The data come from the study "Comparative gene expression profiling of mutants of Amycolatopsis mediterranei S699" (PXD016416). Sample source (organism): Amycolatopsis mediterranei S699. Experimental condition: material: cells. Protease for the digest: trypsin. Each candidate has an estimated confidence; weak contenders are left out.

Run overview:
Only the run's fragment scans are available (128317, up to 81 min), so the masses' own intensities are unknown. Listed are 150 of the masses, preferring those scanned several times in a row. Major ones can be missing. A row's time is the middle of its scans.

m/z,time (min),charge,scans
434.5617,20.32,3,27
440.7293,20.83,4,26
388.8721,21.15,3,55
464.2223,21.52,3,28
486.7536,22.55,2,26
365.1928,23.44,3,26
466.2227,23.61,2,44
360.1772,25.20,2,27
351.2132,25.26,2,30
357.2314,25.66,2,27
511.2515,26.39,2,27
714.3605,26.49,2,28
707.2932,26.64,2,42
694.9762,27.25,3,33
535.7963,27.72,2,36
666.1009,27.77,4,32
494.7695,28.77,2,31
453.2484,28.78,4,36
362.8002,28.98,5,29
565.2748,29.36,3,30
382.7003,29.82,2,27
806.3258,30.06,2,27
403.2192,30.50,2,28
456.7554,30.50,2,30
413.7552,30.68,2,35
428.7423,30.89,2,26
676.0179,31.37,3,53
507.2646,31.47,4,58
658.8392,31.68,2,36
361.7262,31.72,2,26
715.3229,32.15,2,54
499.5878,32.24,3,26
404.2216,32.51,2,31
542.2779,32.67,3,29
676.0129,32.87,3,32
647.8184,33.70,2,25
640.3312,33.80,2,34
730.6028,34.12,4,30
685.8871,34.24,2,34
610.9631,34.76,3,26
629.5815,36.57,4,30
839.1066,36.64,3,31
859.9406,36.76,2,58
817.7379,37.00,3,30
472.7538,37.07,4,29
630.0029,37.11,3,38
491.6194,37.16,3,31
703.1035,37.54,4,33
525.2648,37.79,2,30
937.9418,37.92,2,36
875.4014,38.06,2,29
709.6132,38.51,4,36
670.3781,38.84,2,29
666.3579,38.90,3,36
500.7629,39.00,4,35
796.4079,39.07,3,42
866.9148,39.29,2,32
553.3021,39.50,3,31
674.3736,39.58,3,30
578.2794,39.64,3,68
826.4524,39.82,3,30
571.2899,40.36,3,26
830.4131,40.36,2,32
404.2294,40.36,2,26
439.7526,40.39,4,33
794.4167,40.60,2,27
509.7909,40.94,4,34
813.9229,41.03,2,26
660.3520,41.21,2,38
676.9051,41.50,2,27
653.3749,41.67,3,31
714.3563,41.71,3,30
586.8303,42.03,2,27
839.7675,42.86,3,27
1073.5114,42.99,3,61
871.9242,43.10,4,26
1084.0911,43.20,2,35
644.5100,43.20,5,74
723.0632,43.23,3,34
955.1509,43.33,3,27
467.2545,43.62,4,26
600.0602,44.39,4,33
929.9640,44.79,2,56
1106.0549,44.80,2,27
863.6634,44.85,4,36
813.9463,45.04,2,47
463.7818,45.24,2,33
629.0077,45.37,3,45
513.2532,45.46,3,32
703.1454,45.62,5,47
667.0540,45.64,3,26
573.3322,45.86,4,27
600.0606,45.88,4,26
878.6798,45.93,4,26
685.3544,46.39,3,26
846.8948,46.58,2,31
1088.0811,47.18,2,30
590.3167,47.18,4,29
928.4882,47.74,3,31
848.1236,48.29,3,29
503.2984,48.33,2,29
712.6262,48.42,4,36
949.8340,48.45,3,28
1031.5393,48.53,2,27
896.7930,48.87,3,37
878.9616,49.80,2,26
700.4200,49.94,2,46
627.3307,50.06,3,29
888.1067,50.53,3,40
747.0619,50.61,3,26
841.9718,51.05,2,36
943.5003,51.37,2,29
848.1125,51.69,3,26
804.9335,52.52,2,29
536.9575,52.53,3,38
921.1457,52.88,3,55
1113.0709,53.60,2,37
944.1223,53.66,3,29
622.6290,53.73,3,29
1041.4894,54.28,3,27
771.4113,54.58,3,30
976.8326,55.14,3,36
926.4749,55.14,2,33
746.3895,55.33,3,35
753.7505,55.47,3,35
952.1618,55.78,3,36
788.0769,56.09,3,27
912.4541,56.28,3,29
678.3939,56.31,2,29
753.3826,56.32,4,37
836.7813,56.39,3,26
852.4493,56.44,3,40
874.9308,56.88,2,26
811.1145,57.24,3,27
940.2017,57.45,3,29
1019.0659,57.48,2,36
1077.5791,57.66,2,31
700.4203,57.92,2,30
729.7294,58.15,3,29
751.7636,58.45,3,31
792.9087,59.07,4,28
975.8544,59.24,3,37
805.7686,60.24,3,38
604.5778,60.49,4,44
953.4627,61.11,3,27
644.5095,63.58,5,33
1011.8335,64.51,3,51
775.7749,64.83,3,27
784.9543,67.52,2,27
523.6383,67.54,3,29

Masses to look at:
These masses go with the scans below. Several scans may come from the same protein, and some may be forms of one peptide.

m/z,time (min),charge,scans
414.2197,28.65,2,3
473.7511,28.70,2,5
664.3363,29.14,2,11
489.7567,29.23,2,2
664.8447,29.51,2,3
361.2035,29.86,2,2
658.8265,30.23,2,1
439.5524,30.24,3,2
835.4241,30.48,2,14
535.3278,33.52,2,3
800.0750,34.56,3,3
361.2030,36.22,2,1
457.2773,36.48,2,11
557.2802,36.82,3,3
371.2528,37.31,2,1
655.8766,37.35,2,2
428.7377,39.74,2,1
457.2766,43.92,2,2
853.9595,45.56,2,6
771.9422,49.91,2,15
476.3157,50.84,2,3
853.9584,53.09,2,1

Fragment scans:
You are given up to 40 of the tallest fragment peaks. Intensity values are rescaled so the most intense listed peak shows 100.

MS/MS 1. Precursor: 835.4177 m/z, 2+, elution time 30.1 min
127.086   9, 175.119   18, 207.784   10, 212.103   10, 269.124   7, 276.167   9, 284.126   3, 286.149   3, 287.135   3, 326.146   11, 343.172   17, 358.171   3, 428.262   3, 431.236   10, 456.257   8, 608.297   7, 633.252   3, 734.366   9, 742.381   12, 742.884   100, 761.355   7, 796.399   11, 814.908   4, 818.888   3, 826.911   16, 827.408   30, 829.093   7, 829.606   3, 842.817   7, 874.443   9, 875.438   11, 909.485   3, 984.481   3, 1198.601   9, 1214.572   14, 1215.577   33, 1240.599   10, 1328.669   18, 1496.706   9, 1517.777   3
Candidate sequences:
1) ADRLPNELSGGEQQR: very high, 99%
Source protein: Cell division ATP-binding protein FtsE (ftsE, A0A9R0NSD5)
Fragment matches:
127.086   9 ?, 175.119   18 y1, 207.784   10 ?, 212.103   10 ?, 269.124   7 ?, 276.167   9 ?, 284.126   3 ?, 286.149   3 y2-NH3, 287.135   3 ?, 326.146   11 b3-NH3, 343.172   17 b3, 358.171   3 ?, 428.262   3 a4, 431.236   10 y3, 456.257   8 b4, 608.297   7 ?, 633.252   3 ?, 734.366   9 ?, 742.381   12 y13++, 742.884   100 ?, 761.355   7 y7, 796.399   11 b7, 814.908   4 ?, 818.888   3 ?, 826.911   16 prec-NH3++, 827.408   30 prec-NH3++ isotope, 829.093   7 ?, 829.606   3 ?, 842.817   7 ?, 874.443   9 y8, 875.438   11 ?, 909.485   3 b8, 984.481   3 ?, 1198.601   9 ?, 1214.572   14 y11, 1215.577   33 ?, 1240.599   10 ?, 1328.669   18 ?, 1496.706   9 ?, 1517.777   3 ?

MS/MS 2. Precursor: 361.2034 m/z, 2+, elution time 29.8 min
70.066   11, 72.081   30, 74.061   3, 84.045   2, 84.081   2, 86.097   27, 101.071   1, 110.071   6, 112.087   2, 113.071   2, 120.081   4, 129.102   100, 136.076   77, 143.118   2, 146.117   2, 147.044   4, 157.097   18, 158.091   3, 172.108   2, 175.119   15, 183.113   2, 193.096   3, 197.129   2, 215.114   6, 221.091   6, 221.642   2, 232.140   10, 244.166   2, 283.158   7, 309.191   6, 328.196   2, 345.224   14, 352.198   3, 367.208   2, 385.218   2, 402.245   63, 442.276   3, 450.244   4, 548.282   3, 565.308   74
Candidate sequences:
1) GVYGIGR: very high, 99%
Source protein: Cell division ATP-binding protein FtsE (ftsE, A0A9R0NSD5)
Fragment matches:
70.066   11 ?, 72.081   30 imm. V, 74.061   3 ?, 84.045   2 ?, 84.081   2 ?, 86.097   27 imm. L/I, 101.071   1 ?, 110.071   6 ?, 112.087   2 imm. R-NH3, 113.071   2 ?, 120.081   4 ?, 129.102   100 a2, 136.076   77 imm. Y, 143.118   2 ?, 146.117   2 ?, 147.044   4 ?, 157.097   18 b2, 158.091   3 y1-NH3, 172.108   2 ?, 175.119   15 y1, 183.113   2 ?, 193.096   3 YG-CO internal, 197.129   2 ?, 215.114   6 y2-NH3, 221.091   6 YG internal, 221.642   2 ?, 232.140   10 y2, 244.166   2 ?, 283.158   7 y5++, 309.191   6 ?, 328.196   2 y3-NH3, 345.224   14 y3, 352.198   3 prec-H2O++, 367.208   2 ?, 385.218   2 y4-NH3, 402.245   63 y4, 442.276   3 ?, 450.244   4 ?, 548.282   3 y5-NH3, 565.308   74 y5

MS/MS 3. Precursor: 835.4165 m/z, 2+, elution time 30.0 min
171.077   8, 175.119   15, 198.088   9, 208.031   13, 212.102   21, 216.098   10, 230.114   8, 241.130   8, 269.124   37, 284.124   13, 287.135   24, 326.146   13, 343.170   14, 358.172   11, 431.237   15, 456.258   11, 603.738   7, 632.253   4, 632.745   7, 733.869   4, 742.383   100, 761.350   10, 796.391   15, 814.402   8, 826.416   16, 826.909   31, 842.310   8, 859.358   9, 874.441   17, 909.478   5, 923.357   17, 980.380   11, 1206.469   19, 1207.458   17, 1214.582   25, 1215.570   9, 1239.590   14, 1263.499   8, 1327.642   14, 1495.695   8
The same precursor as scan 1 and at about the same time. Recurring here: that scan's b7, b8, y1, y3, y7, y8, y11 and y13++.
Candidate sequences:
1) ADRLPNELSGGEQQR: very high, 99%
Source protein: Cell division ATP-binding protein FtsE (ftsE, A0A9R0NSD5)
Fragment matches:
171.077   8 ?, 175.119   15 y1, 198.088   9 ?, 208.031   13 ?, 212.102   21 PN internal, 216.098   10 ?, 230.114   8 ?, 241.130   8 ?, 269.124   37 ?, 284.124   13 ?, 287.135   24 ?, 326.146   13 b3-NH3, 343.170   14 b3, 358.172   11 ?, 431.237   15 y3, 456.258   11 b4, 603.738   7 ?, 632.253   4 ?, 632.745   7 ?, 733.869   4 y13-NH3++, 742.383   100 y13++, 761.350   10 y7, 796.391   15 b7, 814.402   8 ?, 826.416   16 prec-H2O++, 826.909   31 prec-NH3++, 842.310   8 ?, 859.358   9 ?, 874.441   17 y8, 909.478   5 b8, 923.357   17 ?, 980.380   11 ?, 1206.469   19 ?, 1207.458   17 ?, 1214.582   25 y11, 1215.570   9 ?, 1239.590   14 b12, 1263.499   8 ?, 1327.642   14 y12, 1495.695   8 b14

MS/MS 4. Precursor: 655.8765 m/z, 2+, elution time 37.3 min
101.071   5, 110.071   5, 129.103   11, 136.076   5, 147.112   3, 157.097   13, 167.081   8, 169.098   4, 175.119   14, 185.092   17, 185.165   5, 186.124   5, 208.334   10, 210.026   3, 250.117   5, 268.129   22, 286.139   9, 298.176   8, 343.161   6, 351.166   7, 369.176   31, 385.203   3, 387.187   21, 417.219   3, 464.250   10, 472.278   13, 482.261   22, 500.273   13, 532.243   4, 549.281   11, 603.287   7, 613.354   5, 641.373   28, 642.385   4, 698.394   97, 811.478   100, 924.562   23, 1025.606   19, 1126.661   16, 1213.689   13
Candidate sequences:
1) PSTTIIGPNAAIR: very high, 99%
Source protein: 5-oxopent-3-ene-1,2,5-tricarboxylate decarboxylase (RAM_08625, A0A9R0U772)
Fragment matches:
101.071   5 ?, 110.071   5 ?, 129.103   11 ?, 136.076   5 ?, 147.112   3 ?, 157.097   13 a2, 167.081   8 b2-H2O, 169.098   4 ?, 175.119   14 y1, 185.092   17 b2, 185.165   5 ?, 186.124   5 ?, 208.334   10 ?, 210.026   3 ?, 250.117   5 ?, 268.129   22 b3-H2O, 286.139   9 b3, 298.176   8 ?, 343.161   6 ?, 351.166   7 ?, 369.176   31 b4-H2O, 385.203   3 ?, 387.187   21 b4, 417.219   3 ?, 464.250   10 ?, 472.278   13 a5, 482.261   22 b5-H2O, 500.273   13 b5, 532.243   4 ?, 549.281   11 ?, 603.287   7 ?, 613.354   5 b6, 641.373   28 y6, 642.385   4 ?, 698.394   97 y7, 811.478   100 y8, 924.562   23 y9, 1025.606   19 y10, 1126.661   16 y11, 1213.689   13 y12

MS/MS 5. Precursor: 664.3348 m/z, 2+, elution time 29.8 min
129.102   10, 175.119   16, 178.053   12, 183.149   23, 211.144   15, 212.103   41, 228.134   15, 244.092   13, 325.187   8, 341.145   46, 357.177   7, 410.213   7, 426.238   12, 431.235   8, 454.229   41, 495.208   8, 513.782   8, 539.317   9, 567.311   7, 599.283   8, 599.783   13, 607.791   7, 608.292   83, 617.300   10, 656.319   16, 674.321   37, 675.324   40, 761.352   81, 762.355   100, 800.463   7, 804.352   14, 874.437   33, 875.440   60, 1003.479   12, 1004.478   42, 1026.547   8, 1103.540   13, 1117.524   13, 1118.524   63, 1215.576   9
Relative to scan 3, this peptide measures about 342.16 Da lighter. Recurring here: scan 3's y1, y3, y7 and y8. Moved by the same mass: scan 3's b7 to 454.229 (b4 here), b8 to 567.311 (b5 here).
Candidate sequences:
1) LPNELSGGEQQR: very high, 99%
Source protein: Cell division ATP-binding protein FtsE (ftsE, A0A9R0NSD5)
Fragment matches:
129.102   10 ?, 175.119   16 y1, 178.053   12 ?, 183.149   23 a2, 211.144   15 b2, 212.103   41 ?, 228.134   15 ?, 244.092   13 GGE internal, 325.187   8 b3, 341.145   46 PNE internal, 357.177   7 NEL internal, 410.213   7 ?, 426.238   12 ?, 431.235   8 y3, 454.229   41 b4, 495.208   8 ?, 513.782   8 ?, 539.317   9 a5, 567.311   7 b5, 599.283   8 ?, 599.783   13 ?, 607.791   7 y11++, 608.292   83 ?, 617.300   10 y5, 656.319   16 ?, 674.321   37 y6, 675.324   40 ?, 761.352   81 y7, 762.355   100 ?, 800.463   7 ?, 804.352   14 ?, 874.437   33 y8, 875.440   60 ?, 1003.479   12 y9, 1004.478   42 ?, 1026.547   8 ?, 1103.540   13 ?, 1117.524   13 y10, 1118.524   63 ?, 1215.576   9 ?

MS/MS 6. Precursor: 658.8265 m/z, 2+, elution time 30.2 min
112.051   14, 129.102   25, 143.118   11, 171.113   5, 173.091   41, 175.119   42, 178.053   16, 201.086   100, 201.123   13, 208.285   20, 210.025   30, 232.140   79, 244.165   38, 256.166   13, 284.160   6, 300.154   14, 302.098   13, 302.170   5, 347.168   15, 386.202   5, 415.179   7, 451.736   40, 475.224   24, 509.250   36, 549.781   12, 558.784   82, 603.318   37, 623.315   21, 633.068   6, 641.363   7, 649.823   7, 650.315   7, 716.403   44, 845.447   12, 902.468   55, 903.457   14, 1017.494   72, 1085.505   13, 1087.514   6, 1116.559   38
Candidate sequences:
1) AEVDGELKQDGR: very high, 99%
Source protein: 5-oxopent-3-ene-1,2,5-tricarboxylate decarboxylase (RAM_08625, A0A9R0U772)
Fragment matches:
112.051   14 ?, 129.102   25 ?, 143.118   11 ?, 171.113   5 ?, 173.091   41 a2, 175.119   42 y1, 178.053   16 ?, 201.086   100 b2, 201.123   13 ?, 208.285   20 ?, 210.025   30 ?, 232.140   79 y2, 244.165   38 ?, 256.166   13 ?, 284.160   6 ?, 300.154   14 b3, 302.098   13 DGE internal, 302.170   5 ?, 347.168   15 y3, 386.202   5 ?, 415.179   7 b4, 451.736   40 y8++, 475.224   24 y4, 509.250   36 y9++, 549.781   12 y10-H2O++, 558.784   82 y10++, 603.318   37 y5, 623.315   21 ?, 633.068   6 ?, 641.363   7 ?, 649.823   7 prec-H2O++, 650.315   7 prec-NH3++, 716.403   44 y6, 845.447   12 y7, 902.468   55 y8, 903.457   14 ?, 1017.494   72 y9, 1085.505   13 b10, 1087.514   6 ?, 1116.559   38 y10

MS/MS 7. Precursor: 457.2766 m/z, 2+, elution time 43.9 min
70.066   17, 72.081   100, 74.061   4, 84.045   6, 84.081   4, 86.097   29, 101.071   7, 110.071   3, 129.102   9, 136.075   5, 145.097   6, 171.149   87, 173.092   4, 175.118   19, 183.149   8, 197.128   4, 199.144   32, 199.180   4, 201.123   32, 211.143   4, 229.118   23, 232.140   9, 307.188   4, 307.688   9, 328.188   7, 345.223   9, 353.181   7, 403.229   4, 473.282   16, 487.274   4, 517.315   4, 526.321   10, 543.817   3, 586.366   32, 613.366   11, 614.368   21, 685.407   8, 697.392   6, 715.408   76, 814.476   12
Candidate sequences:
1) VVELQLGR: very high, 99%
Source protein: Cell division ATP-binding protein FtsE (ftsE, A0A9R0NSD5)
Fragment matches:
70.066   17 ?, 72.081   100 imm. V, 74.061   4 ?, 84.045   6 imm. E-H2O, 84.081   4 ?, 86.097   29 imm. L/I, 101.071   7 imm. Q, 110.071   3 ?, 129.102   9 ?, 136.075   5 ?, 145.097   6 ?, 171.149   87 a2, 173.092   4 ?, 175.118   19 y1, 183.149   8 ?, 197.128   4 ?, 199.144   32 b2, 199.180   4 ?, 201.123   32 VE-CO internal, 211.143   4 ?, 229.118   23 VE internal, 232.140   9 y2, 307.188   4 ?, 307.688   9 ?, 328.188   7 b3, 345.223   9 y3, 353.181   7 ?, 403.229   4 ?, 473.282   16 y4, 487.274   4 ?, 517.315   4 ?, 526.321   10 ?, 543.817   3 ?, 586.366   32 y5, 613.366   11 ?, 614.368   21 ?, 685.407   8 ?, 697.392   6 y6-H2O, 715.408   76 y6, 814.476   12 y7

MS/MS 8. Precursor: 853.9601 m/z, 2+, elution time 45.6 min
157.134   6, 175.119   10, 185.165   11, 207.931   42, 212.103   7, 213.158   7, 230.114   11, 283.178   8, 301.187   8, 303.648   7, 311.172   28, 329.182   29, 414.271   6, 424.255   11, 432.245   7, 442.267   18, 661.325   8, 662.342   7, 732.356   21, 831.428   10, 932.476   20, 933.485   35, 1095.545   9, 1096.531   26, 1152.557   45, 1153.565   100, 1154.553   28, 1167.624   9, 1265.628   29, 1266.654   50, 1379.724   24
Candidate sequences:
1) AASVILGYTVANDVSAR: very high, 99%
Source protein: 5-oxopent-3-ene-1,2,5-tricarboxylate decarboxylase (RAM_08625, A0A9R0U772)
Fragment matches:
157.134   6 ?, 175.119   10 y1, 185.165   11 VI-CO internal, 207.931   42 ?, 212.103   7 b3-H2O, 213.158   7 VI internal, 230.114   11 b3, 283.178   8 ?, 301.187   8 a4, 303.648   7 ?, 311.172   28 b4-H2O, 329.182   29 b4, 414.271   6 a5, 424.255   11 b5-H2O, 432.245   7 ?, 442.267   18 b5, 661.325   8 y6, 662.342   7 ?, 732.356   21 y7, 831.428   10 y8, 932.476   20 y9, 933.485   35 ?, 1095.545   9 y10, 1096.531   26 ?, 1152.557   45 y11, 1153.565   100 ?, 1154.553   28 ?, 1167.624   9 ?, 1265.628   29 y12, 1266.654   50 ?, 1379.724   24 ?

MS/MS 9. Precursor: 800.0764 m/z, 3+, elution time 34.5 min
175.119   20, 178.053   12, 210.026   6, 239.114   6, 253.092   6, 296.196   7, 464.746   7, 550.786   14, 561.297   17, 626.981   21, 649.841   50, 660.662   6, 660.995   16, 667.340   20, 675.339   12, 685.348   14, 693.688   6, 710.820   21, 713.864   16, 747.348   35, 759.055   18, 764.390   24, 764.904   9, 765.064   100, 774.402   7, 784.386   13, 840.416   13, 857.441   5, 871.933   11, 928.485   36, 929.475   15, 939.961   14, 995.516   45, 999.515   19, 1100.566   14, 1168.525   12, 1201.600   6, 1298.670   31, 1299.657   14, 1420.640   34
Candidate sequences: no peptide assigned

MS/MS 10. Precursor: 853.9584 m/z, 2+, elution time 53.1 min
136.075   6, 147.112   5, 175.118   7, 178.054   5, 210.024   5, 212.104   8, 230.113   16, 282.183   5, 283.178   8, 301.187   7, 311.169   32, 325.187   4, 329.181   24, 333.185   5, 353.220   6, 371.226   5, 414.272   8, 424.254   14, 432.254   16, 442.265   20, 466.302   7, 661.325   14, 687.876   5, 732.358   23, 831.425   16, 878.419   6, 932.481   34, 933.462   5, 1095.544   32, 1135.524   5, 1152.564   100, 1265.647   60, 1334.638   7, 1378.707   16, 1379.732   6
The same precursor as scan 8, but 7 min later. The peaks in common include that scan's y1, y6, y7, y8, y9, y10, y11 and y12.
Candidate sequences:
1) AASVILGYTVANDVSAR: very high, 99%
Source protein: 5-oxopent-3-ene-1,2,5-tricarboxylate decarboxylase (RAM_08625, A0A9R0U772)
Fragment matches:
136.075   6 imm. Y, 147.112   5 ?, 175.118   7 y1, 178.054   5 ?, 210.024   5 ?, 212.104   8 b3-H2O, 230.113   16 b3, 282.183   5 ?, 283.178   8 ?, 301.187   7 a4, 311.169   32 b4-H2O, 325.187   4 ?, 329.181   24 b4, 333.185   5 y3, 353.220   6 ?, 371.226   5 ASVI internal, 414.272   8 a5, 424.254   14 b5-H2O, 432.254   16 y4, 442.265   20 b5, 466.302   7 ?, 661.325   14 y6, 687.876   5 ?, 732.358   23 y7, 831.425   16 y8, 878.419   6 ?, 932.481   34 y9, 933.462   5 ?, 1095.544   32 y10, 1135.524   5 y11-NH3, 1152.564   100 y11, 1265.647   60 y12, 1334.638   7 ?, 1378.707   16 y13, 1379.732   6 ?

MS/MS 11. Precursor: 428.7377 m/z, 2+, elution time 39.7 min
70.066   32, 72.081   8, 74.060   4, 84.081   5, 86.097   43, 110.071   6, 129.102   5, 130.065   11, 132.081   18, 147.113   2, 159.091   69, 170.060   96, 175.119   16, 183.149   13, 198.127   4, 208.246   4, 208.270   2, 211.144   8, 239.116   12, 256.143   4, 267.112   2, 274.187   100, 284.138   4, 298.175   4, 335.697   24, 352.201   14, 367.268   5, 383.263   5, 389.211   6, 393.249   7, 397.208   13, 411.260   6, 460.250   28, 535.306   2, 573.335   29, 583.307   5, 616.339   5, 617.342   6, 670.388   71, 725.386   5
Candidate sequences:
1) WPLADVR: very high, 99%
Source protein: 5-oxopent-3-ene-1,2,5-tricarboxylate decarboxylase (RAM_08625, A0A9R0U772)
Fragment matches:
70.066   32 imm. P, 72.081   8 imm. V, 74.060   4 ?, 84.081   5 ?, 86.097   43 imm. L/I, 110.071   6 ?, 129.102   5 ?, 130.065   11 ?, 132.081   18 ?, 147.113   2 ?, 159.091   69 imm. W, 170.060   96 ?, 175.119   16 y1, 183.149   13 PL-CO internal, 198.127   4 ?, 208.246   4 ?, 208.270   2 ?, 211.144   8 PL internal, 239.116   12 ?, 256.143   4 a2, 267.112   2 ?, 274.187   100 y2, 284.138   4 b2, 298.175   4 ?, 335.697   24 y6++, 352.201   14 ?, 367.268   5 ?, 383.263   5 ?, 389.211   6 y3, 393.249   7 ?, 397.208   13 PLAD internal, 411.260   6 ?, 460.250   28 y4, 535.306   2 ?, 573.335   29 y5, 583.307   5 ?, 616.339   5 ?, 617.342   6 ?, 670.388   71 y6, 725.386   5 ?

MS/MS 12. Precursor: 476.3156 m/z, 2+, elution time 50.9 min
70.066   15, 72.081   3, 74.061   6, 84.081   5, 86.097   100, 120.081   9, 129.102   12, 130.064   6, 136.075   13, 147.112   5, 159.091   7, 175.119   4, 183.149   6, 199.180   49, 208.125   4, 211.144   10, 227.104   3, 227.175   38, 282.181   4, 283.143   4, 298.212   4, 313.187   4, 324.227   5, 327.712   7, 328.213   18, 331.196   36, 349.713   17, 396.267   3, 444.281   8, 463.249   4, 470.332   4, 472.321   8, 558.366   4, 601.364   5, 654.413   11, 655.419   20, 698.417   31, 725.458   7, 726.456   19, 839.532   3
Candidate sequences:
1) LLAPILPSK: very high, 99%
Source protein: 5-oxopent-3-ene-1,2,5-tricarboxylate decarboxylase (RAM_08625, A0A9R0U772)
Fragment matches:
70.066   15 imm. P, 72.081   3 ?, 74.061   6 ?, 84.081   5 imm. K-NH3, 86.097   100 imm. L/I, 120.081   9 ?, 129.102   12 y1-H2O, 130.064   6 ?, 136.075   13 ?, 147.112   5 y1, 159.091   7 ?, 175.119   4 ?, 183.149   6 PI-CO internal, 199.180   49 a2, 208.125   4 ?, 211.144   10 PI internal, 227.104   3 ?, 227.175   38 b2, 282.181   4 LAP internal, 283.143   4 ?, 298.212   4 b3, 313.187   4 y3-H2O, 324.227   5 PIL internal, 327.712   7 y6++, 328.213   18 ?, 331.196   36 y3, 349.713   17 ?, 396.267   3 ?, 444.281   8 y4, 463.249   4 ?, 470.332   4 ?, 472.321   8 ?, 558.366   4 ?, 601.364   5 ?, 654.413   11 y6, 655.419   20 ?, 698.417   31 ?, 725.458   7 y7, 726.456   19 ?, 839.532   3 ?

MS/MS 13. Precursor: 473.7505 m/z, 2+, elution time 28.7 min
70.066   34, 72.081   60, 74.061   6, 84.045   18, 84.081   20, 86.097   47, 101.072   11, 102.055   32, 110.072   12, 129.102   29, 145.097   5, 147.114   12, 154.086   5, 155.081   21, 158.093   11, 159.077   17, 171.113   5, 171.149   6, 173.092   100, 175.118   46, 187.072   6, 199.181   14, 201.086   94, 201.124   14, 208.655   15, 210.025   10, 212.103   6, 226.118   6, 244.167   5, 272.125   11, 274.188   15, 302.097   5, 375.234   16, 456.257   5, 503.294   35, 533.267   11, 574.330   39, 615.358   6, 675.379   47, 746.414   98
Candidate sequences:
1) AEATAQSLR: very high, 99%
Source protein: Penicillinase repressor (RAM_17860, A0A9R0U8W3)
Fragment matches:
70.066   34 ?, 72.081   60 ?, 74.061   6 imm. T, 84.045   18 imm. E-H2O, 84.081   20 ?, 86.097   47 imm. L/I, 101.072   11 imm. Q, 102.055   32 imm. E, 110.072   12 ?, 129.102   29 ?, 145.097   5 ?, 147.114   12 ?, 154.086   5 ?, 155.081   21 ?, 158.093   11 y1-NH3, 159.077   17 ?, 171.113   5 ?, 171.149   6 ?, 173.092   100 a2, 175.118   46 y1, 187.072   6 ?, 199.181   14 ?, 201.086   94 b2, 201.124   14 SL internal, 208.655   15 ?, 210.025   10 ?, 212.103   6 ?, 226.118   6 ?, 244.167   5 ?, 272.125   11 b3, 274.188   15 ?, 302.097   5 ?, 375.234   16 y3, 456.257   5 ?, 503.294   35 y4, 533.267   11 ?, 574.330   39 y5, 615.358   6 ?, 675.379   47 y6, 746.414   98 y7

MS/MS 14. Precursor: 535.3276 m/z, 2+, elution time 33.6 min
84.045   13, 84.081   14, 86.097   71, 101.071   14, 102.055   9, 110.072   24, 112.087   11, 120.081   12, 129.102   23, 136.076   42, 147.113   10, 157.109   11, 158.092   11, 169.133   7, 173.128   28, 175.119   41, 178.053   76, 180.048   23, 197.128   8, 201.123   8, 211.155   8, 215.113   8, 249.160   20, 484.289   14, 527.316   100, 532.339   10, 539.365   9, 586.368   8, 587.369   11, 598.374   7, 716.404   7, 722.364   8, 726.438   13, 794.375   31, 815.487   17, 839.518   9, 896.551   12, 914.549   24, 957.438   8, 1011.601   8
Relative to scan 7, the neutral mass is about 156.10 Da heavier. Recurring here: scan 7's y1 and y5. Shifted by that mass: scan 7's b3 to 484.289 (b4 here).
Candidate sequences:
1) RVVELQLGR: high, 90%
Source protein: Cell division ATP-binding protein FtsE (ftsE, A0A9R0NSD5)
Fragment matches:
84.045   13 imm. E-H2O, 84.081   14 ?, 86.097   71 imm. L/I, 101.071   14 imm. Q, 102.055   9 imm. E, 110.072   24 ?, 112.087   11 imm. R-NH3, 120.081   12 ?, 129.102   23 ?, 136.076   42 ?, 147.113   10 ?, 157.109   11 y1-H2O, 158.092   11 y1-NH3, 169.133   7 ?, 173.128   28 ?, 175.119   41 y1, 178.053   76 ?, 180.048   23 ?, 197.128   8 ?, 201.123   8 ?, 211.155   8 ?, 215.113   8 y2-NH3, 249.160   20 ?, 484.289   14 b4, 527.316   100 ?, 532.339   10 ?, 539.365   9 ?, 586.368   8 y5, 587.369   11 ?, 598.374   7 ?, 716.404   7 ?, 722.364   8 ?, 726.438   13 ?, 794.375   31 ?, 815.487   17 ?, 839.518   9 ?, 896.551   12 ?, 914.549   24 ?, 957.438   8 ?, 1011.601   8 ?

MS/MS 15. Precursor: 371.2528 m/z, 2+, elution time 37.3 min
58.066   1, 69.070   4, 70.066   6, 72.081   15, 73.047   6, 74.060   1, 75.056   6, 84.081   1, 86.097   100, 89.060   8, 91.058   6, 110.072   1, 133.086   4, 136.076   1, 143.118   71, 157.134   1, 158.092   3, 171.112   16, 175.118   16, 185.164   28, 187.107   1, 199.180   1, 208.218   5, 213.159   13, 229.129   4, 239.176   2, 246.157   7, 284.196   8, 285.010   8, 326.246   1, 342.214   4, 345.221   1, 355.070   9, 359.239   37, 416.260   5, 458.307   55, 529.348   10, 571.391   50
Candidate sequences:
1) GIIVLAR: moderate, 80%
2) something else: very low, 20%
Source protein: Orotidine-5'-phosphate decarboxylase (RAM_13995, A0A9R0NVB7), if the peptide is right
Fragment matches:
58.066   1 ?, 69.070   4 ?, 70.066   6 ?, 72.081   15 imm. V, 73.047   6 ?, 74.060   1 ?, 75.056   6 ?, 84.081   1 ?, 86.097   100 imm. L/I, 89.060   8 ?, 91.058   6 ?, 110.072   1 ?, 133.086   4 ?, 136.076   1 ?, 143.118   71 a2, 157.134   1 ?, 158.092   3 y1-NH3, 171.112   16 b2, 175.118   16 y1, 185.164   28 IV-CO internal, 187.107   1 ?, 199.180   1 ?, 208.218   5 ?, 213.159   13 IV internal, 229.129   4 y2-NH3, 239.176   2 ?, 246.157   7 y2, 284.196   8 b3, 285.010   8 ?, 326.246   1 IIV internal, 342.214   4 y3-NH3, 345.221   1 ?, 355.070   9 ?, 359.239   37 y3, 416.260   5 ?, 458.307   55 y4, 529.348   10 ?, 571.391   50 y5

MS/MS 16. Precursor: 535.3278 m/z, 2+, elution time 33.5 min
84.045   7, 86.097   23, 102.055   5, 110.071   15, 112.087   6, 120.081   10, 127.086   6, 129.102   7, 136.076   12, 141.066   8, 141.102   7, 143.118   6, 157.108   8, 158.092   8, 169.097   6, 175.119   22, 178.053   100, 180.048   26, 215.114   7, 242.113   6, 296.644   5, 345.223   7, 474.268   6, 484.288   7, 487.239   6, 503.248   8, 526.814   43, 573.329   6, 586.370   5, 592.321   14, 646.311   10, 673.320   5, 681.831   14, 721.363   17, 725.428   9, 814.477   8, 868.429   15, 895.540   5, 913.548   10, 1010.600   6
Same precursor as scan 14 and at about the same time. Recurring here: that scan's b4, y1 and y5.
Candidate sequences:
1) RVVELQLGR: very high, 99%
Source protein: Cell division ATP-binding protein FtsE (ftsE, A0A9R0NSD5)
Fragment matches:
84.045   7 imm. E-H2O, 86.097   23 imm. L/I, 102.055   5 imm. E, 110.071   15 ?, 112.087   6 imm. R-NH3, 120.081   10 ?, 127.086   6 ?, 129.102   7 ?, 136.076   12 ?, 141.066   8 ?, 141.102   7 ?, 143.118   6 ?, 157.108   8 y1-H2O, 158.092   8 y1-NH3, 169.097   6 ?, 175.119   22 y1, 178.053   100 ?, 180.048   26 ?, 215.114   7 y2-NH3, 242.113   6 ?, 296.644   5 ?, 345.223   7 y3, 474.268   6 ?, 484.288   7 b4, 487.239   6 ?, 503.248   8 ?, 526.814   43 prec-NH3++, 573.329   6 ?, 586.370   5 y5, 592.321   14 ?, 646.311   10 ?, 673.320   5 ?, 681.831   14 ?, 721.363   17 ?, 725.428   9 b6, 814.477   8 y7, 868.429   15 ?, 895.540   5 b8, 913.548   10 y8, 1010.600   6 ?
Likely interfering peptide: SGPAATNHFEGGGFVR (3+, m/z 535.26): b3 242.113, y6 592.321, y7 721.363, y8 868.429

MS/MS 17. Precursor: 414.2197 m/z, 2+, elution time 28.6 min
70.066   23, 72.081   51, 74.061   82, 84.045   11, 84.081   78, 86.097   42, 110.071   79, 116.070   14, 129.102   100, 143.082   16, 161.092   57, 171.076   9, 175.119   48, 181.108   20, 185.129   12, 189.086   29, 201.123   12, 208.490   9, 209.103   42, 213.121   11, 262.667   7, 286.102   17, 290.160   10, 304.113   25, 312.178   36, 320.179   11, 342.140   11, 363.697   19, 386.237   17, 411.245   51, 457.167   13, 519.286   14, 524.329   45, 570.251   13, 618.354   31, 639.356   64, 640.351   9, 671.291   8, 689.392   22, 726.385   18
Candidate sequences:
1) TSDLVHR: high, 90%
Source protein: 5-oxopent-3-ene-1,2,5-tricarboxylate decarboxylase (RAM_08625, A0A9R0U772)
Fragment matches:
70.066   23 ?, 72.081   51 imm. V, 74.061   82 a1, 84.045   11 ?, 84.081   78 ?, 86.097   42 imm. L/I, 110.071   79 imm. H, 116.070   14 ?, 129.102   100 ?, 143.082   16 ?, 161.092   57 a2, 171.076   9 b2-H2O, 175.119   48 y1, 181.108   20 ?, 185.129   12 ?, 189.086   29 b2, 201.123   12 ?, 208.490   9 ?, 209.103   42 ?, 213.121   11 ?, 262.667   7 y4++, 286.102   17 b3-H2O, 290.160   10 ?, 304.113   25 b3, 312.178   36 y2, 320.179   11 y5++, 342.140   11 ?, 363.697   19 y6++, 386.237   17 ?, 411.245   51 y3, 457.167   13 ?, 519.286   14 ?, 524.329   45 y4, 570.251   13 ?, 618.354   31 ?, 639.356   64 y5, 640.351   9 ?, 671.291   8 ?, 689.392   22 ?, 726.385   18 y6

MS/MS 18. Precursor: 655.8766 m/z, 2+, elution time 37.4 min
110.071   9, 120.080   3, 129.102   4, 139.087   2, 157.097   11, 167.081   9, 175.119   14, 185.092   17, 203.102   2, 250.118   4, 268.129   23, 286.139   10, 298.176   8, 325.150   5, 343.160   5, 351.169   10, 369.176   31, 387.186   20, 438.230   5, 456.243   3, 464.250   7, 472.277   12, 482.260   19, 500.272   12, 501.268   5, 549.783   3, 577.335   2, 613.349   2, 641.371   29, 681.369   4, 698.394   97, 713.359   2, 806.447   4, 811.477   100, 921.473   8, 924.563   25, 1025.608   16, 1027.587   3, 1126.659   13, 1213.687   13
The same precursor as scan 4 and at about the same time. Shared peaks include scan 4's y1, y6, y7, y8, y9, y10, y11 and y12.
Candidate sequences:
1) PSTTIIGPNAAIR: very high, 99%
Source protein: 5-oxopent-3-ene-1,2,5-tricarboxylate decarboxylase (RAM_08625, A0A9R0U772)
Fragment matches:
110.071   9 ?, 120.080   3 ?, 129.102   4 ?, 139.087   2 ?, 157.097   11 a2, 167.081   9 b2-H2O, 175.119   14 y1, 185.092   17 b2, 203.102   2 TT internal, 250.118   4 ?, 268.129   23 b3-H2O, 286.139   10 b3, 298.176   8 ?, 325.150   5 ?, 343.160   5 ?, 351.169   10 ?, 369.176   31 b4-H2O, 387.186   20 b4, 438.230   5 ?, 456.243   3 ?, 464.250   7 ?, 472.277   12 a5, 482.260   19 b5-H2O, 500.272   12 b5, 501.268   5 ?, 549.783   3 ?, 577.335   2 ?, 613.349   2 b6, 641.371   29 y6, 681.369   4 y7-NH3, 698.394   97 y7, 713.359   2 ?, 806.447   4 ?, 811.477   100 y8, 921.473   8 ?, 924.563   25 y9, 1025.608   16 y10, 1027.587   3 ?, 1126.659   13 y11, 1213.687   13 y12

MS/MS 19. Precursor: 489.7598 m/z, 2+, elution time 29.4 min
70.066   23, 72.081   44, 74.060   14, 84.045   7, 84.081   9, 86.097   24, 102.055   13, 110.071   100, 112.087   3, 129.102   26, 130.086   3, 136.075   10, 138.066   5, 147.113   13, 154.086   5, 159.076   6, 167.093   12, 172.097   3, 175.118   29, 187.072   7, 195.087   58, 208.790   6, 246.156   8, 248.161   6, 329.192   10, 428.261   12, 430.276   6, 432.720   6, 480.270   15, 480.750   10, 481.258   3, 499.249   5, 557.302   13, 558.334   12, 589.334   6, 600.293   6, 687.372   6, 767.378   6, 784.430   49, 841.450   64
Candidate sequences:
1) HGPEQAALR: very high, 99%
Source protein: Orotidine-5'-phosphate decarboxylase (RAM_13995, A0A9R0NVB7)
Fragment matches:
70.066   23 imm. P, 72.081   44 ?, 74.060   14 ?, 84.045   7 imm. E-H2O, 84.081   9 ?, 86.097   24 imm. L/I, 102.055   13 imm. E, 110.071   100 imm. H, 112.087   3 imm. R-NH3, 129.102   26 ?, 130.086   3 ?, 136.075   10 ?, 138.066   5 ?, 147.113   13 ?, 154.086   5 ?, 159.076   6 ?, 167.093   12 a2, 172.097   3 ?, 175.118   29 y1, 187.072   7 ?, 195.087   58 b2, 208.790   6 ?, 246.156   8 ?, 248.161   6 ?, 329.192   10 ?, 428.261   12 ?, 430.276   6 y4, 432.720   6 ?, 480.270   15 ?, 480.750   10 prec-H2O++, 481.258   3 ?, 499.249   5 ?, 557.302   13 ?, 558.334   12 y5, 589.334   6 ?, 600.293   6 ?, 687.372   6 y6, 767.378   6 ?, 784.430   49 y7, 841.450   64 y8

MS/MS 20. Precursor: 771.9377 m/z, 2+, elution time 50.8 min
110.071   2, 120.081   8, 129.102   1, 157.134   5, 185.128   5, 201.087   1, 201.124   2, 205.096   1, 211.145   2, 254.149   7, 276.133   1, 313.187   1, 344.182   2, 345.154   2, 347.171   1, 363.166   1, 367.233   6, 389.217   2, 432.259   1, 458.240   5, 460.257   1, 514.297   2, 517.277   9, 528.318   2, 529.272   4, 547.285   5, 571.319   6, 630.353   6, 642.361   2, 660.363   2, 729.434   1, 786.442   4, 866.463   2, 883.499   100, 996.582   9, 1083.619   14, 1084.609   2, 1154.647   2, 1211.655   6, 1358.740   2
Candidate sequences:
1) ALFGASLPGVLPASSR: very high, 99%
Source protein: Orotidine-5'-phosphate decarboxylase (RAM_13995, A0A9R0NVB7)
Fragment matches:
110.071   2 ?, 120.081   8 imm. F, 129.102   1 ?, 157.134   5 a2, 185.128   5 b2, 201.087   1 ?, 201.124   2 SL internal, 205.096   1 FG internal, 211.145   2 LP internal, 254.149   7 PGV internal, 276.133   1 FGA internal, 313.187   1 ?, 344.182   2 ?, 345.154   2 ?, 347.171   1 ?, 363.166   1 FGAS internal, 367.233   6 LPGV internal, 389.217   2 b4, 432.259   1 a5, 458.240   5 ?, 460.257   1 b5, 514.297   2 ?, 517.277   9 y5, 528.318   2 ?, 529.272   4 b6-H2O, 547.285   5 b6, 571.319   6 ?, 630.353   6 y6, 642.361   2 b7-H2O, 660.363   2 b7, 729.434   1 y7, 786.442   4 y8, 866.463   2 y9-NH3, 883.499   100 y9, 996.582   9 y10, 1083.619   14 y11, 1084.609   2 ?, 1154.647   2 y12, 1211.655   6 y13, 1358.740   2 y14

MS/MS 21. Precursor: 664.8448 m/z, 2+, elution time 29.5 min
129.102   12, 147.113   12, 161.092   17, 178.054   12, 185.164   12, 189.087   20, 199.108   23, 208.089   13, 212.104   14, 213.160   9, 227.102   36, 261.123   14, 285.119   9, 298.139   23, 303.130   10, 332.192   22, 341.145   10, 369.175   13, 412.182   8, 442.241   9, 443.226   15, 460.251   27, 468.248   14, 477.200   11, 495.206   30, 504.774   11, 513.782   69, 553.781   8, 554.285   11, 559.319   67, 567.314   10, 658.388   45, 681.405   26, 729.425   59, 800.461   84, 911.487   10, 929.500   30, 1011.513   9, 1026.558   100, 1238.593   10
Candidate sequences:
1) TSNPEAAVVQNAK: very high, 99%
Source protein: Orotidine-5'-phosphate decarboxylase (RAM_13995, A0A9R0NVB7)
Fragment matches:
129.102   12 y1-H2O, 147.113   12 y1, 161.092   17 a2, 178.054   12 ?, 185.164   12 ?, 189.087   20 b2, 199.108   23 PE-CO internal, 208.089   13 ?, 212.104   14 NP internal, 213.160   9 ?, 227.102   36 PE internal, 261.123   14 ?, 285.119   9 b3-H2O, 298.139   23 PEA internal, 303.130   10 b3, 332.192   22 y3, 341.145   10 NPE internal, 369.175   13 PEAA internal, 412.182   8 NPEA internal, 442.241   9 y4-H2O, 443.226   15 y4-NH3, 460.251   27 y4, 468.248   14 PEAAV internal, 477.200   11 ?, 495.206   30 ?, 504.774   11 y10-H2O++, 513.782   69 y10++, 553.781   8 ?, 554.285   11 ?, 559.319   67 y5, 567.314   10 PEAAVV internal, 658.388   45 y6, 681.405   26 ?, 729.425   59 y7, 800.461   84 y8, 911.487   10 y9-H2O, 929.500   30 y9, 1011.513   9 ?, 1026.558   100 y10, 1238.593   10 ?

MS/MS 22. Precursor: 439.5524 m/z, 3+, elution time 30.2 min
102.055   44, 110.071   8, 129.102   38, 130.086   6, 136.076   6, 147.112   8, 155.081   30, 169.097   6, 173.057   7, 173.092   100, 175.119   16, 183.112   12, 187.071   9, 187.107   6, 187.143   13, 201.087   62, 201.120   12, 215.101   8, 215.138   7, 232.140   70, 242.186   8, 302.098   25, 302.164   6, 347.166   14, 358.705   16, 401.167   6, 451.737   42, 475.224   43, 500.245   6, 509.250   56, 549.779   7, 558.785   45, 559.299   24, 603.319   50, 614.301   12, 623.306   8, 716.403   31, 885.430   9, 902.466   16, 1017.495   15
Same neutral mass as scan 6, at another charge and at about the same time. Recurring here: that scan's y4, y5, y6, y8, y8++, y9, y9++ and y10++.
Candidate sequences:
1) AEVDGELKQDGR: very high, 99%
Source protein: 5-oxopent-3-ene-1,2,5-tricarboxylate decarboxylase (RAM_08625, A0A9R0U772)
Fragment matches:
102.055   44 imm. E, 110.071   8 ?, 129.102   38 ?, 130.086   6 ?, 136.076   6 ?, 147.112   8 ?, 155.081   30 ?, 169.097   6 ?, 173.057   7 DG internal, 173.092   100 a2, 175.119   16 y1, 183.112   12 ?, 187.071   9 GE internal, 187.107   6 VD-CO internal, 187.143   13 ?, 201.087   62 b2, 201.120   12 ?, 215.101   8 VD internal, 215.138   7 ?, 232.140   70 y2, 242.186   8 LK internal, 302.098   25 DGE internal, 302.164   6 y5++, 347.166   14 y3, 358.705   16 y6++, 401.167   6 EVDG internal, 451.737   42 y8++, 475.224   43 y4, 500.245   6 y9-H2O++, 509.250   56 y9++, 549.779   7 y10-H2O++, 558.785   45 y10++, 559.299   24 ?, 603.319   50 y5, 614.301   12 y11-H2O++, 623.306   8 y11++, 716.403   31 y6, 885.430   9 ?, 902.466   16 y8, 1017.495   15 y9

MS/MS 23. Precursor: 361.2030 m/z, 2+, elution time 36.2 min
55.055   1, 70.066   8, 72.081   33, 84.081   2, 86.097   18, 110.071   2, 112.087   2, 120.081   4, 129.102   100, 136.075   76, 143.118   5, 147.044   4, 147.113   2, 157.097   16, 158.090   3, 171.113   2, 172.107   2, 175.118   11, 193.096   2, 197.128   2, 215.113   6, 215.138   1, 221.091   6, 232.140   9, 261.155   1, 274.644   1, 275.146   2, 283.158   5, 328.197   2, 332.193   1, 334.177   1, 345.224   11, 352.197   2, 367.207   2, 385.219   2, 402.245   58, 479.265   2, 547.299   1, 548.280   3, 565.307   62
Same precursor as scan 2, but 6 min later. Shared peaks include scan 2's b2, y1, y2, y3, y4, y5 and y5++.
Candidate sequences:
1) GVYGIGR: very high, 99%
Source protein: Cell division ATP-binding protein FtsE (ftsE, A0A9R0NSD5)
Fragment matches:
55.055   1 ?, 70.066   8 ?, 72.081   33 imm. V, 84.081   2 ?, 86.097   18 imm. L/I, 110.071   2 ?, 112.087   2 imm. R-NH3, 120.081   4 ?, 129.102   100 a2, 136.075   76 imm. Y, 143.118   5 GI-CO internal, 147.044   4 ?, 147.113   2 ?, 157.097   16 b2, 158.090   3 y1-NH3, 171.113   2 GI internal, 172.107   2 ?, 175.118   11 y1, 193.096   2 YG-CO internal, 197.128   2 ?, 215.113   6 y2-NH3, 215.138   1 ?, 221.091   6 YG internal, 232.140   9 y2, 261.155   1 ?, 274.644   1 y5-NH3++, 275.146   2 ?, 283.158   5 y5++, 328.197   2 y3-NH3, 332.193   1 ?, 334.177   1 YGI internal, 345.224   11 y3, 352.197   2 prec-H2O++, 367.207   2 ?, 385.219   2 y4-NH3, 402.245   58 y4, 479.265   2 ?, 547.299   1 ?, 548.280   3 y5-NH3, 565.307   62 y5

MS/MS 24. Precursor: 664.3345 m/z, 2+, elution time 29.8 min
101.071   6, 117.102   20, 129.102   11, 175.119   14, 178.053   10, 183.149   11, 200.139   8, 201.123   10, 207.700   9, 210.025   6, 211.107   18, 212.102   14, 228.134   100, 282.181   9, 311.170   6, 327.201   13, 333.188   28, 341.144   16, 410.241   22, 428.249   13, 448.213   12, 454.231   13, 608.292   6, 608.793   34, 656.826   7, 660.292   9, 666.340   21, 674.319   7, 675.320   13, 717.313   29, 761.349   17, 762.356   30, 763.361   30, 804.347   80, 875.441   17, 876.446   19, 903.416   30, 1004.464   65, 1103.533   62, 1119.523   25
The same precursor as scan 5 and at about the same time. The peaks in common include scan 5's b4, y1, y6 and y7.
Candidate sequences:
1) LPNELSGGEQQR: high, 85%
2) something else: very low, 15%
Source protein: Cell division ATP-binding protein FtsE (ftsE, A0A9R0NSD5)
Fragment matches:
101.071   6 imm. Q, 117.102   20 ?, 129.102   11 ?, 175.119   14 y1, 178.053   10 ?, 183.149   11 a2, 200.139   8 ?, 201.123   10 ?, 207.700   9 ?, 210.025   6 ?, 211.107   18 ?, 212.102   14 ?, 228.134   100 ?, 282.181   9 ?, 311.170   6 ?, 327.201   13 ?, 333.188   28 ?, 341.144   16 ?, 410.241   22 ?, 428.249   13 ?, 448.213   12 ?, 454.231   13 b4, 608.292   6 ?, 608.793   34 ?, 656.826   7 ?, 660.292   9 ?, 666.340   21 ?, 674.319   7 y6, 675.320   13 ?, 717.313   29 ?, 761.349   17 y7, 762.356   30 ?, 763.361   30 ?, 804.347   80 ?, 875.441   17 ?, 876.446   19 ?, 903.416   30 ?, 1004.464   65 ?, 1103.533   62 ?, 1119.523   25 ?

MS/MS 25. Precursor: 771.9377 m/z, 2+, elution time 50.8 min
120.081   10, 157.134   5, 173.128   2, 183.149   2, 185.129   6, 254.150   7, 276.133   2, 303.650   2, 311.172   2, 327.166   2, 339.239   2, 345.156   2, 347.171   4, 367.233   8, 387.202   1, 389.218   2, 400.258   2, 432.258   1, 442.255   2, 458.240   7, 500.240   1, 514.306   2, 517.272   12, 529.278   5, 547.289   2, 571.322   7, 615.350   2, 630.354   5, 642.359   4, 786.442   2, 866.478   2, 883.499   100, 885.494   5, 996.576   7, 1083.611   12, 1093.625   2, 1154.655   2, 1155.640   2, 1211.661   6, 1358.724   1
Same precursor as scan 20 and at about the same time. Recurring here: that scan's y6, y8, y9, y10, y11, y12, y13 and y14.
Candidate sequences:
1) ALFGASLPGVLPASSR: very high, 99%
Source protein: Orotidine-5'-phosphate decarboxylase (RAM_13995, A0A9R0NVB7)
Fragment matches:
120.081   10 imm. F, 157.134   5 a2, 173.128   2 ?, 183.149   2 ?, 185.129   6 b2, 254.150   7 PGV internal, 276.133   2 FGA internal, 303.650   2 ?, 311.172   2 ?, 327.166   2 ?, 339.239   2 ?, 345.156   2 ?, 347.171   4 ?, 367.233   8 LPGV internal, 387.202   1 ?, 389.218   2 b4, 400.258   2 ?, 432.258   1 ?, 442.255   2 y9++, 458.240   7 ?, 500.240   1 y5-NH3, 514.306   2 ?, 517.272   12 y5, 529.278   5 b6-H2O, 547.289   2 b6, 571.322   7 ?, 615.350   2 ?, 630.354   5 y6, 642.359   4 b7-H2O, 786.442   2 y8, 866.478   2 y9-NH3, 883.499   100 y9, 885.494   5 ?, 996.576   7 y10, 1083.611   12 y11, 1093.625   2 ?, 1154.655   2 y12, 1155.640   2 ?, 1211.661   6 y13, 1358.724   1 y14

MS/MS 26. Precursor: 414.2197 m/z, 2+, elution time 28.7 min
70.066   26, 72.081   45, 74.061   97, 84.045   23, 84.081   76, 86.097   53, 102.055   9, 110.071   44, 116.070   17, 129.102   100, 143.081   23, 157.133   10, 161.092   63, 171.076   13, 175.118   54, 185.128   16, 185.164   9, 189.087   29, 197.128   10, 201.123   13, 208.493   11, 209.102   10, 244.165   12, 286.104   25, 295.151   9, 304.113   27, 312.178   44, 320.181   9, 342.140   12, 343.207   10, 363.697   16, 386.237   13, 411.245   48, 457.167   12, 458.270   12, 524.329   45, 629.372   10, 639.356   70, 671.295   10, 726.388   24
The same precursor as scan 17 and at about the same time. The peaks in common include scan 17's y1, y2, y3, y4, y5, y5++, y6 and y6++.
Candidate sequences:
1) TSDLVHR: high, 90%
Source protein: 5-oxopent-3-ene-1,2,5-tricarboxylate decarboxylase (RAM_08625, A0A9R0U772)
Fragment matches:
70.066   26 ?, 72.081   45 imm. V, 74.061   97 a1, 84.045   23 ?, 84.081   76 ?, 86.097   53 imm. L/I, 102.055   9 ?, 110.071   44 imm. H, 116.070   17 ?, 129.102   100 ?, 143.081   23 ?, 157.133   10 ?, 161.092   63 a2, 171.076   13 b2-H2O, 175.118   54 y1, 185.128   16 ?, 185.164   9 ?, 189.087   29 b2, 197.128   10 ?, 201.123   13 ?, 208.493   11 ?, 209.102   10 ?, 244.165   12 ?, 286.104   25 b3-H2O, 295.151   9 y2-NH3, 304.113   27 b3, 312.178   44 y2, 320.181   9 y5++, 342.140   12 ?, 343.207   10 ?, 363.697   16 y6++, 386.237   13 ?, 411.245   48 y3, 457.167   12 ?, 458.270   12 ?, 524.329   45 y4, 629.372   10 ?, 639.356   70 y5, 671.295   10 ?, 726.388   24 y6

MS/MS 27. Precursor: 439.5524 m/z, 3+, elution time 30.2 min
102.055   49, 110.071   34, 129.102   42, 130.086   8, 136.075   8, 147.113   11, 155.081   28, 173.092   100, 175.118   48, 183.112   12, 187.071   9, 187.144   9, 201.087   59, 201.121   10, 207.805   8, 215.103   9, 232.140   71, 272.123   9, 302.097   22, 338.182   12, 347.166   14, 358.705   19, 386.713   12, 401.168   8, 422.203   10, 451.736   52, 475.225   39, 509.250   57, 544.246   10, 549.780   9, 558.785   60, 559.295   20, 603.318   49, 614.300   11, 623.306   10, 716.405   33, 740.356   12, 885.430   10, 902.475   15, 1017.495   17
The same precursor as scan 22 and at about the same time. The peaks in common include that scan's y6, y6++, y8, y8++, y9, y9++, y10++ and y11++.
Candidate sequences:
1) AEVDGELKQDGR: very high, 99%
Source protein: 5-oxopent-3-ene-1,2,5-tricarboxylate decarboxylase (RAM_08625, A0A9R0U772)
Fragment matches:
102.055   49 imm. E, 110.071   34 ?, 129.102   42 ?, 130.086   8 ?, 136.075   8 ?, 147.113   11 ?, 155.081   28 ?, 173.092   100 a2, 175.118   48 y1, 183.112   12 ?, 187.071   9 GE internal, 187.144   9 ?, 201.087   59 b2, 201.121   10 ?, 207.805   8 ?, 215.103   9 VD internal, 232.140   71 y2, 272.123   9 VDG internal, 302.097   22 DGE internal, 338.182   12 ?, 347.166   14 y3, 358.705   19 y6++, 386.713   12 ?, 401.168   8 EVDG internal, 422.203   10 ?, 451.736   52 y8++, 475.225   39 y4, 509.250   57 y9++, 544.246   10 ?, 549.780   9 y10-H2O++, 558.785   60 y10++, 559.295   20 ?, 603.318   49 y5, 614.300   11 y11-H2O++, 623.306   10 y11++, 716.405   33 y6, 740.356   12 ?, 885.430   10 ?, 902.475   15 y8, 1017.495   17 y9

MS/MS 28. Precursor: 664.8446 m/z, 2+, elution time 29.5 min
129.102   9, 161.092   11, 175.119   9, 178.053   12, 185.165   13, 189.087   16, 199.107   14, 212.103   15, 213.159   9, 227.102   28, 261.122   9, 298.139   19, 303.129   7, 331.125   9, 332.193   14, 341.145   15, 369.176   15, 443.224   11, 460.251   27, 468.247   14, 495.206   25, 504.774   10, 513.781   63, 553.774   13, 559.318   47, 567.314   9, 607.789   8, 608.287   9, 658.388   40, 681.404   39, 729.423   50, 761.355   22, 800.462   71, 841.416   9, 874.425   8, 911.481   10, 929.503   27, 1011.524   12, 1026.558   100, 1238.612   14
The same precursor as scan 21 and at about the same time. The peaks in common include scan 21's y4, y5, y6, y7, y8, y9, y10 and y10++.
Candidate sequences:
1) TSNPEAAVVQNAK: very high, 99%
Source protein: Orotidine-5'-phosphate decarboxylase (RAM_13995, A0A9R0NVB7)
Fragment matches:
129.102   9 y1-H2O, 161.092   11 a2, 175.119   9 ?, 178.053   12 ?, 185.165   13 ?, 189.087   16 b2, 199.107   14 PE-CO internal, 212.103   15 NP internal, 213.159   9 ?, 227.102   28 PE internal, 261.122   9 ?, 298.139   19 PEA internal, 303.129   7 b3, 331.125   9 ?, 332.193   14 y3, 341.145   15 NPE internal, 369.176   15 PEAA internal, 443.224   11 y4-NH3, 460.251   27 y4, 468.247   14 PEAAV internal, 495.206   25 ?, 504.774   10 y10-H2O++, 513.781   63 y10++, 553.774   13 ?, 559.318   47 y5, 567.314   9 PEAAVV internal, 607.789   8 ?, 608.287   9 ?, 658.388   40 y6, 681.404   39 ?, 729.423   50 y7, 761.355   22 ?, 800.462   71 y8, 841.416   9 ?, 874.425   8 ?, 911.481   10 ?, 929.503   27 y9, 1011.524   12 ?, 1026.558   100 y10, 1238.612   14 ?

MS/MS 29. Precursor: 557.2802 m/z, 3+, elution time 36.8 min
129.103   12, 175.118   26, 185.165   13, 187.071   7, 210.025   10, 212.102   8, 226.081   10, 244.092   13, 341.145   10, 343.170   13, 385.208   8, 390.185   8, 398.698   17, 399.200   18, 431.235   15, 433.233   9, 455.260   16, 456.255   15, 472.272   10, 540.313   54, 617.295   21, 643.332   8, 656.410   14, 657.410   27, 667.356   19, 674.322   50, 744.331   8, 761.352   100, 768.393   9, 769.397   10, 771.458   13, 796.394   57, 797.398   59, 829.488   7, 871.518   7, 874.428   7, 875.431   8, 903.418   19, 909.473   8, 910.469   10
The same neutral mass as scan 3, at another charge, but 7 min later. The peaks in common include scan 3's b3, b4, b7, b8, y1, y3, y7 and y8.
Candidate sequences:
1) ADRLPNELSGGEQQR: very high, 99%
Source protein: Cell division ATP-binding protein FtsE (ftsE, A0A9R0NSD5)
Fragment matches:
129.103   12 ?, 175.118   26 y1, 185.165   13 ?, 187.071   7 b2, 210.025   10 ?, 212.102   8 PN internal, 226.081   10 NE-H2O internal, 244.092   13 NE internal, 341.145   10 PNE internal, 343.170   13 b3, 385.208   8 ?, 390.185   8 b7-NH3++, 398.698   17 b7++, 399.200   18 ?, 431.235   15 y3, 433.233   9 ?, 455.260   16 ?, 456.255   15 b4, 472.272   10 ?, 540.313   54 ?, 617.295   21 y5, 643.332   8 ?, 656.410   14 ?, 657.410   27 ?, 667.356   19 b6, 674.322   50 y6, 744.331   8 y7-NH3, 761.352   100 y7, 768.393   9 a7, 769.397   10 ?, 771.458   13 ?, 796.394   57 b7, 797.398   59 ?, 829.488   7 ?, 871.518   7 ?, 874.428   7 y8, 875.431   8 y8 isotope, 903.418   19 ?, 909.473   8 b8, 910.469   10 ?

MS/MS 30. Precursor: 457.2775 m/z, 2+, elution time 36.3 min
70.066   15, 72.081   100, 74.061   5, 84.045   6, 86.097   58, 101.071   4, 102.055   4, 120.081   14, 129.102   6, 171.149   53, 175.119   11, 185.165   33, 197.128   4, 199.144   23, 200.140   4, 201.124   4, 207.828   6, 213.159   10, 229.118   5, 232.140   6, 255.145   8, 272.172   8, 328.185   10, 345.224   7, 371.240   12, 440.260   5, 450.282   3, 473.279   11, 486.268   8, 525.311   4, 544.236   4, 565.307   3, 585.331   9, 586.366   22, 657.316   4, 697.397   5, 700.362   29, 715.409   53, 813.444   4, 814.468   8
The same precursor as scan 7, but 8 min earlier. The peaks in common include that scan's b2, b3, y1, y2, y3, y4, y5 and y6.
Candidate sequences:
1) VVELQLGR: very high, 99%
Source protein: Cell division ATP-binding protein FtsE (ftsE, A0A9R0NSD5)
Fragment matches:
70.066   15 ?, 72.081   100 imm. V, 74.061   5 ?, 84.045   6 imm. E-H2O, 86.097   58 imm. L/I, 101.071   4 imm. Q, 102.055   4 imm. E, 120.081   14 ?, 129.102   6 ?, 171.149   53 a2, 175.119   11 y1, 185.165   33 ?, 197.128   4 ?, 199.144   23 b2, 200.140   4 ?, 201.124   4 VE-CO internal, 207.828   6 ?, 213.159   10 ?, 229.118   5 VE internal, 232.140   6 y2, 255.145   8 ?, 272.172   8 ?, 328.185   10 b3, 345.224   7 y3, 371.240   12 ?, 440.260   5 ?, 450.282   3 ?, 473.279   11 y4, 486.268   8 ?, 525.311   4 ?, 544.236   4 ?, 565.307   3 ?, 585.331   9 ?, 586.366   22 y5, 657.316   4 ?, 697.397   5 y6-H2O, 700.362   29 ?, 715.409   53 y6, 813.444   4 ?, 814.468   8 ?

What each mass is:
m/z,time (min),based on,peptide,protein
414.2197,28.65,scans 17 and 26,TSDLVHR,"5-oxopent-3-ene-1,2,5-tricarboxylate decarboxylase (A0A9R0U772)"
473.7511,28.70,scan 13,AEATAQSLR,Penicillinase repressor (A0A9R0U8W3)
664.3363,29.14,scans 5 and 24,LPNELSGGEQQR,ftsE
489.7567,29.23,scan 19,HGPEQAALR,Orotidine-5'-phosphate decarboxylase (A0A9R0NVB7)
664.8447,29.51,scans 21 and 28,TSNPEAAVVQNAK,Orotidine-5'-phosphate decarboxylase (A0A9R0NVB7)
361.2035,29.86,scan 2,GVYGIGR,ftsE
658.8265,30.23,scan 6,AEVDGELKQDGR,"5-oxopent-3-ene-1,2,5-tricarboxylate decarboxylase (A0A9R0U772)"
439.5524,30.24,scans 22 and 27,AEVDGELKQDGR,"5-oxopent-3-ene-1,2,5-tricarboxylate decarboxylase (A0A9R0U772)"
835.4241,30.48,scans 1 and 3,ADRLPNELSGGEQQR,ftsE
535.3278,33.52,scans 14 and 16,RVVELQLGR,ftsE
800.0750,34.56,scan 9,unknown,-
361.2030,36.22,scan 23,GVYGIGR,ftsE
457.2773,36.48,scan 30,VVELQLGR,ftsE
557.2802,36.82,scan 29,ADRLPNELSGGEQQR,ftsE
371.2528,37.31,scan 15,GIIVLAR (uncertain),"Orotidine-5'-phosphate decarboxylase (A0A9R0NVB7), if the peptide is right"
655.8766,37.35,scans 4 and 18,PSTTIIGPNAAIR,"5-oxopent-3-ene-1,2,5-tricarboxylate decarboxylase (A0A9R0U772)"
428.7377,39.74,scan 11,WPLADVR,"5-oxopent-3-ene-1,2,5-tricarboxylate decarboxylase (A0A9R0U772)"
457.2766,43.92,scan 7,VVELQLGR,ftsE
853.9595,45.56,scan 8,AASVILGYTVANDVSAR,"5-oxopent-3-ene-1,2,5-tricarboxylate decarboxylase (A0A9R0U772)"
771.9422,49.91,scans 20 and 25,ALFGASLPGVLPASSR,Orotidine-5'-phosphate decarboxylase (A0A9R0NVB7)
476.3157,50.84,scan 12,LLAPILPSK,"5-oxopent-3-ene-1,2,5-tricarboxylate decarboxylase (A0A9R0U772)"
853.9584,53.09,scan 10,AASVILGYTVANDVSAR,"5-oxopent-3-ene-1,2,5-tricarboxylate decarboxylase (A0A9R0U772)"

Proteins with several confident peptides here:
- Scans 1, 2, 3, 5, 7, 14, 16, 23, 24, 29 and 30: 5 peptides of Cell division ATP-binding protein FtsE (ftsE, A0A9R0NSD5). These scans cover residues 132-146, 207-215 and 223-229 of its 229 residues.
- Scans 4, 6, 8, 10, 11, 12, 17, 18, 22, 26 and 27: 6 peptides of 5-oxopent-3-ene-1,2,5-tricarboxylate decarboxylase (RAM_08625, A0A9R0U772). These scans cover residues 44-59, 88-100, 130-146 and 184-202 of its 256 residues.
- Scans 19, 20, 21, 25 and 28: 3 peptides of Orotidine-5'-phosphate decarboxylase (RAM_13995, A0A9R0NVB7). These scans cover residues 157-169, 236-251 and 256-264 of its 282 residues. Scan 15 may belong here too.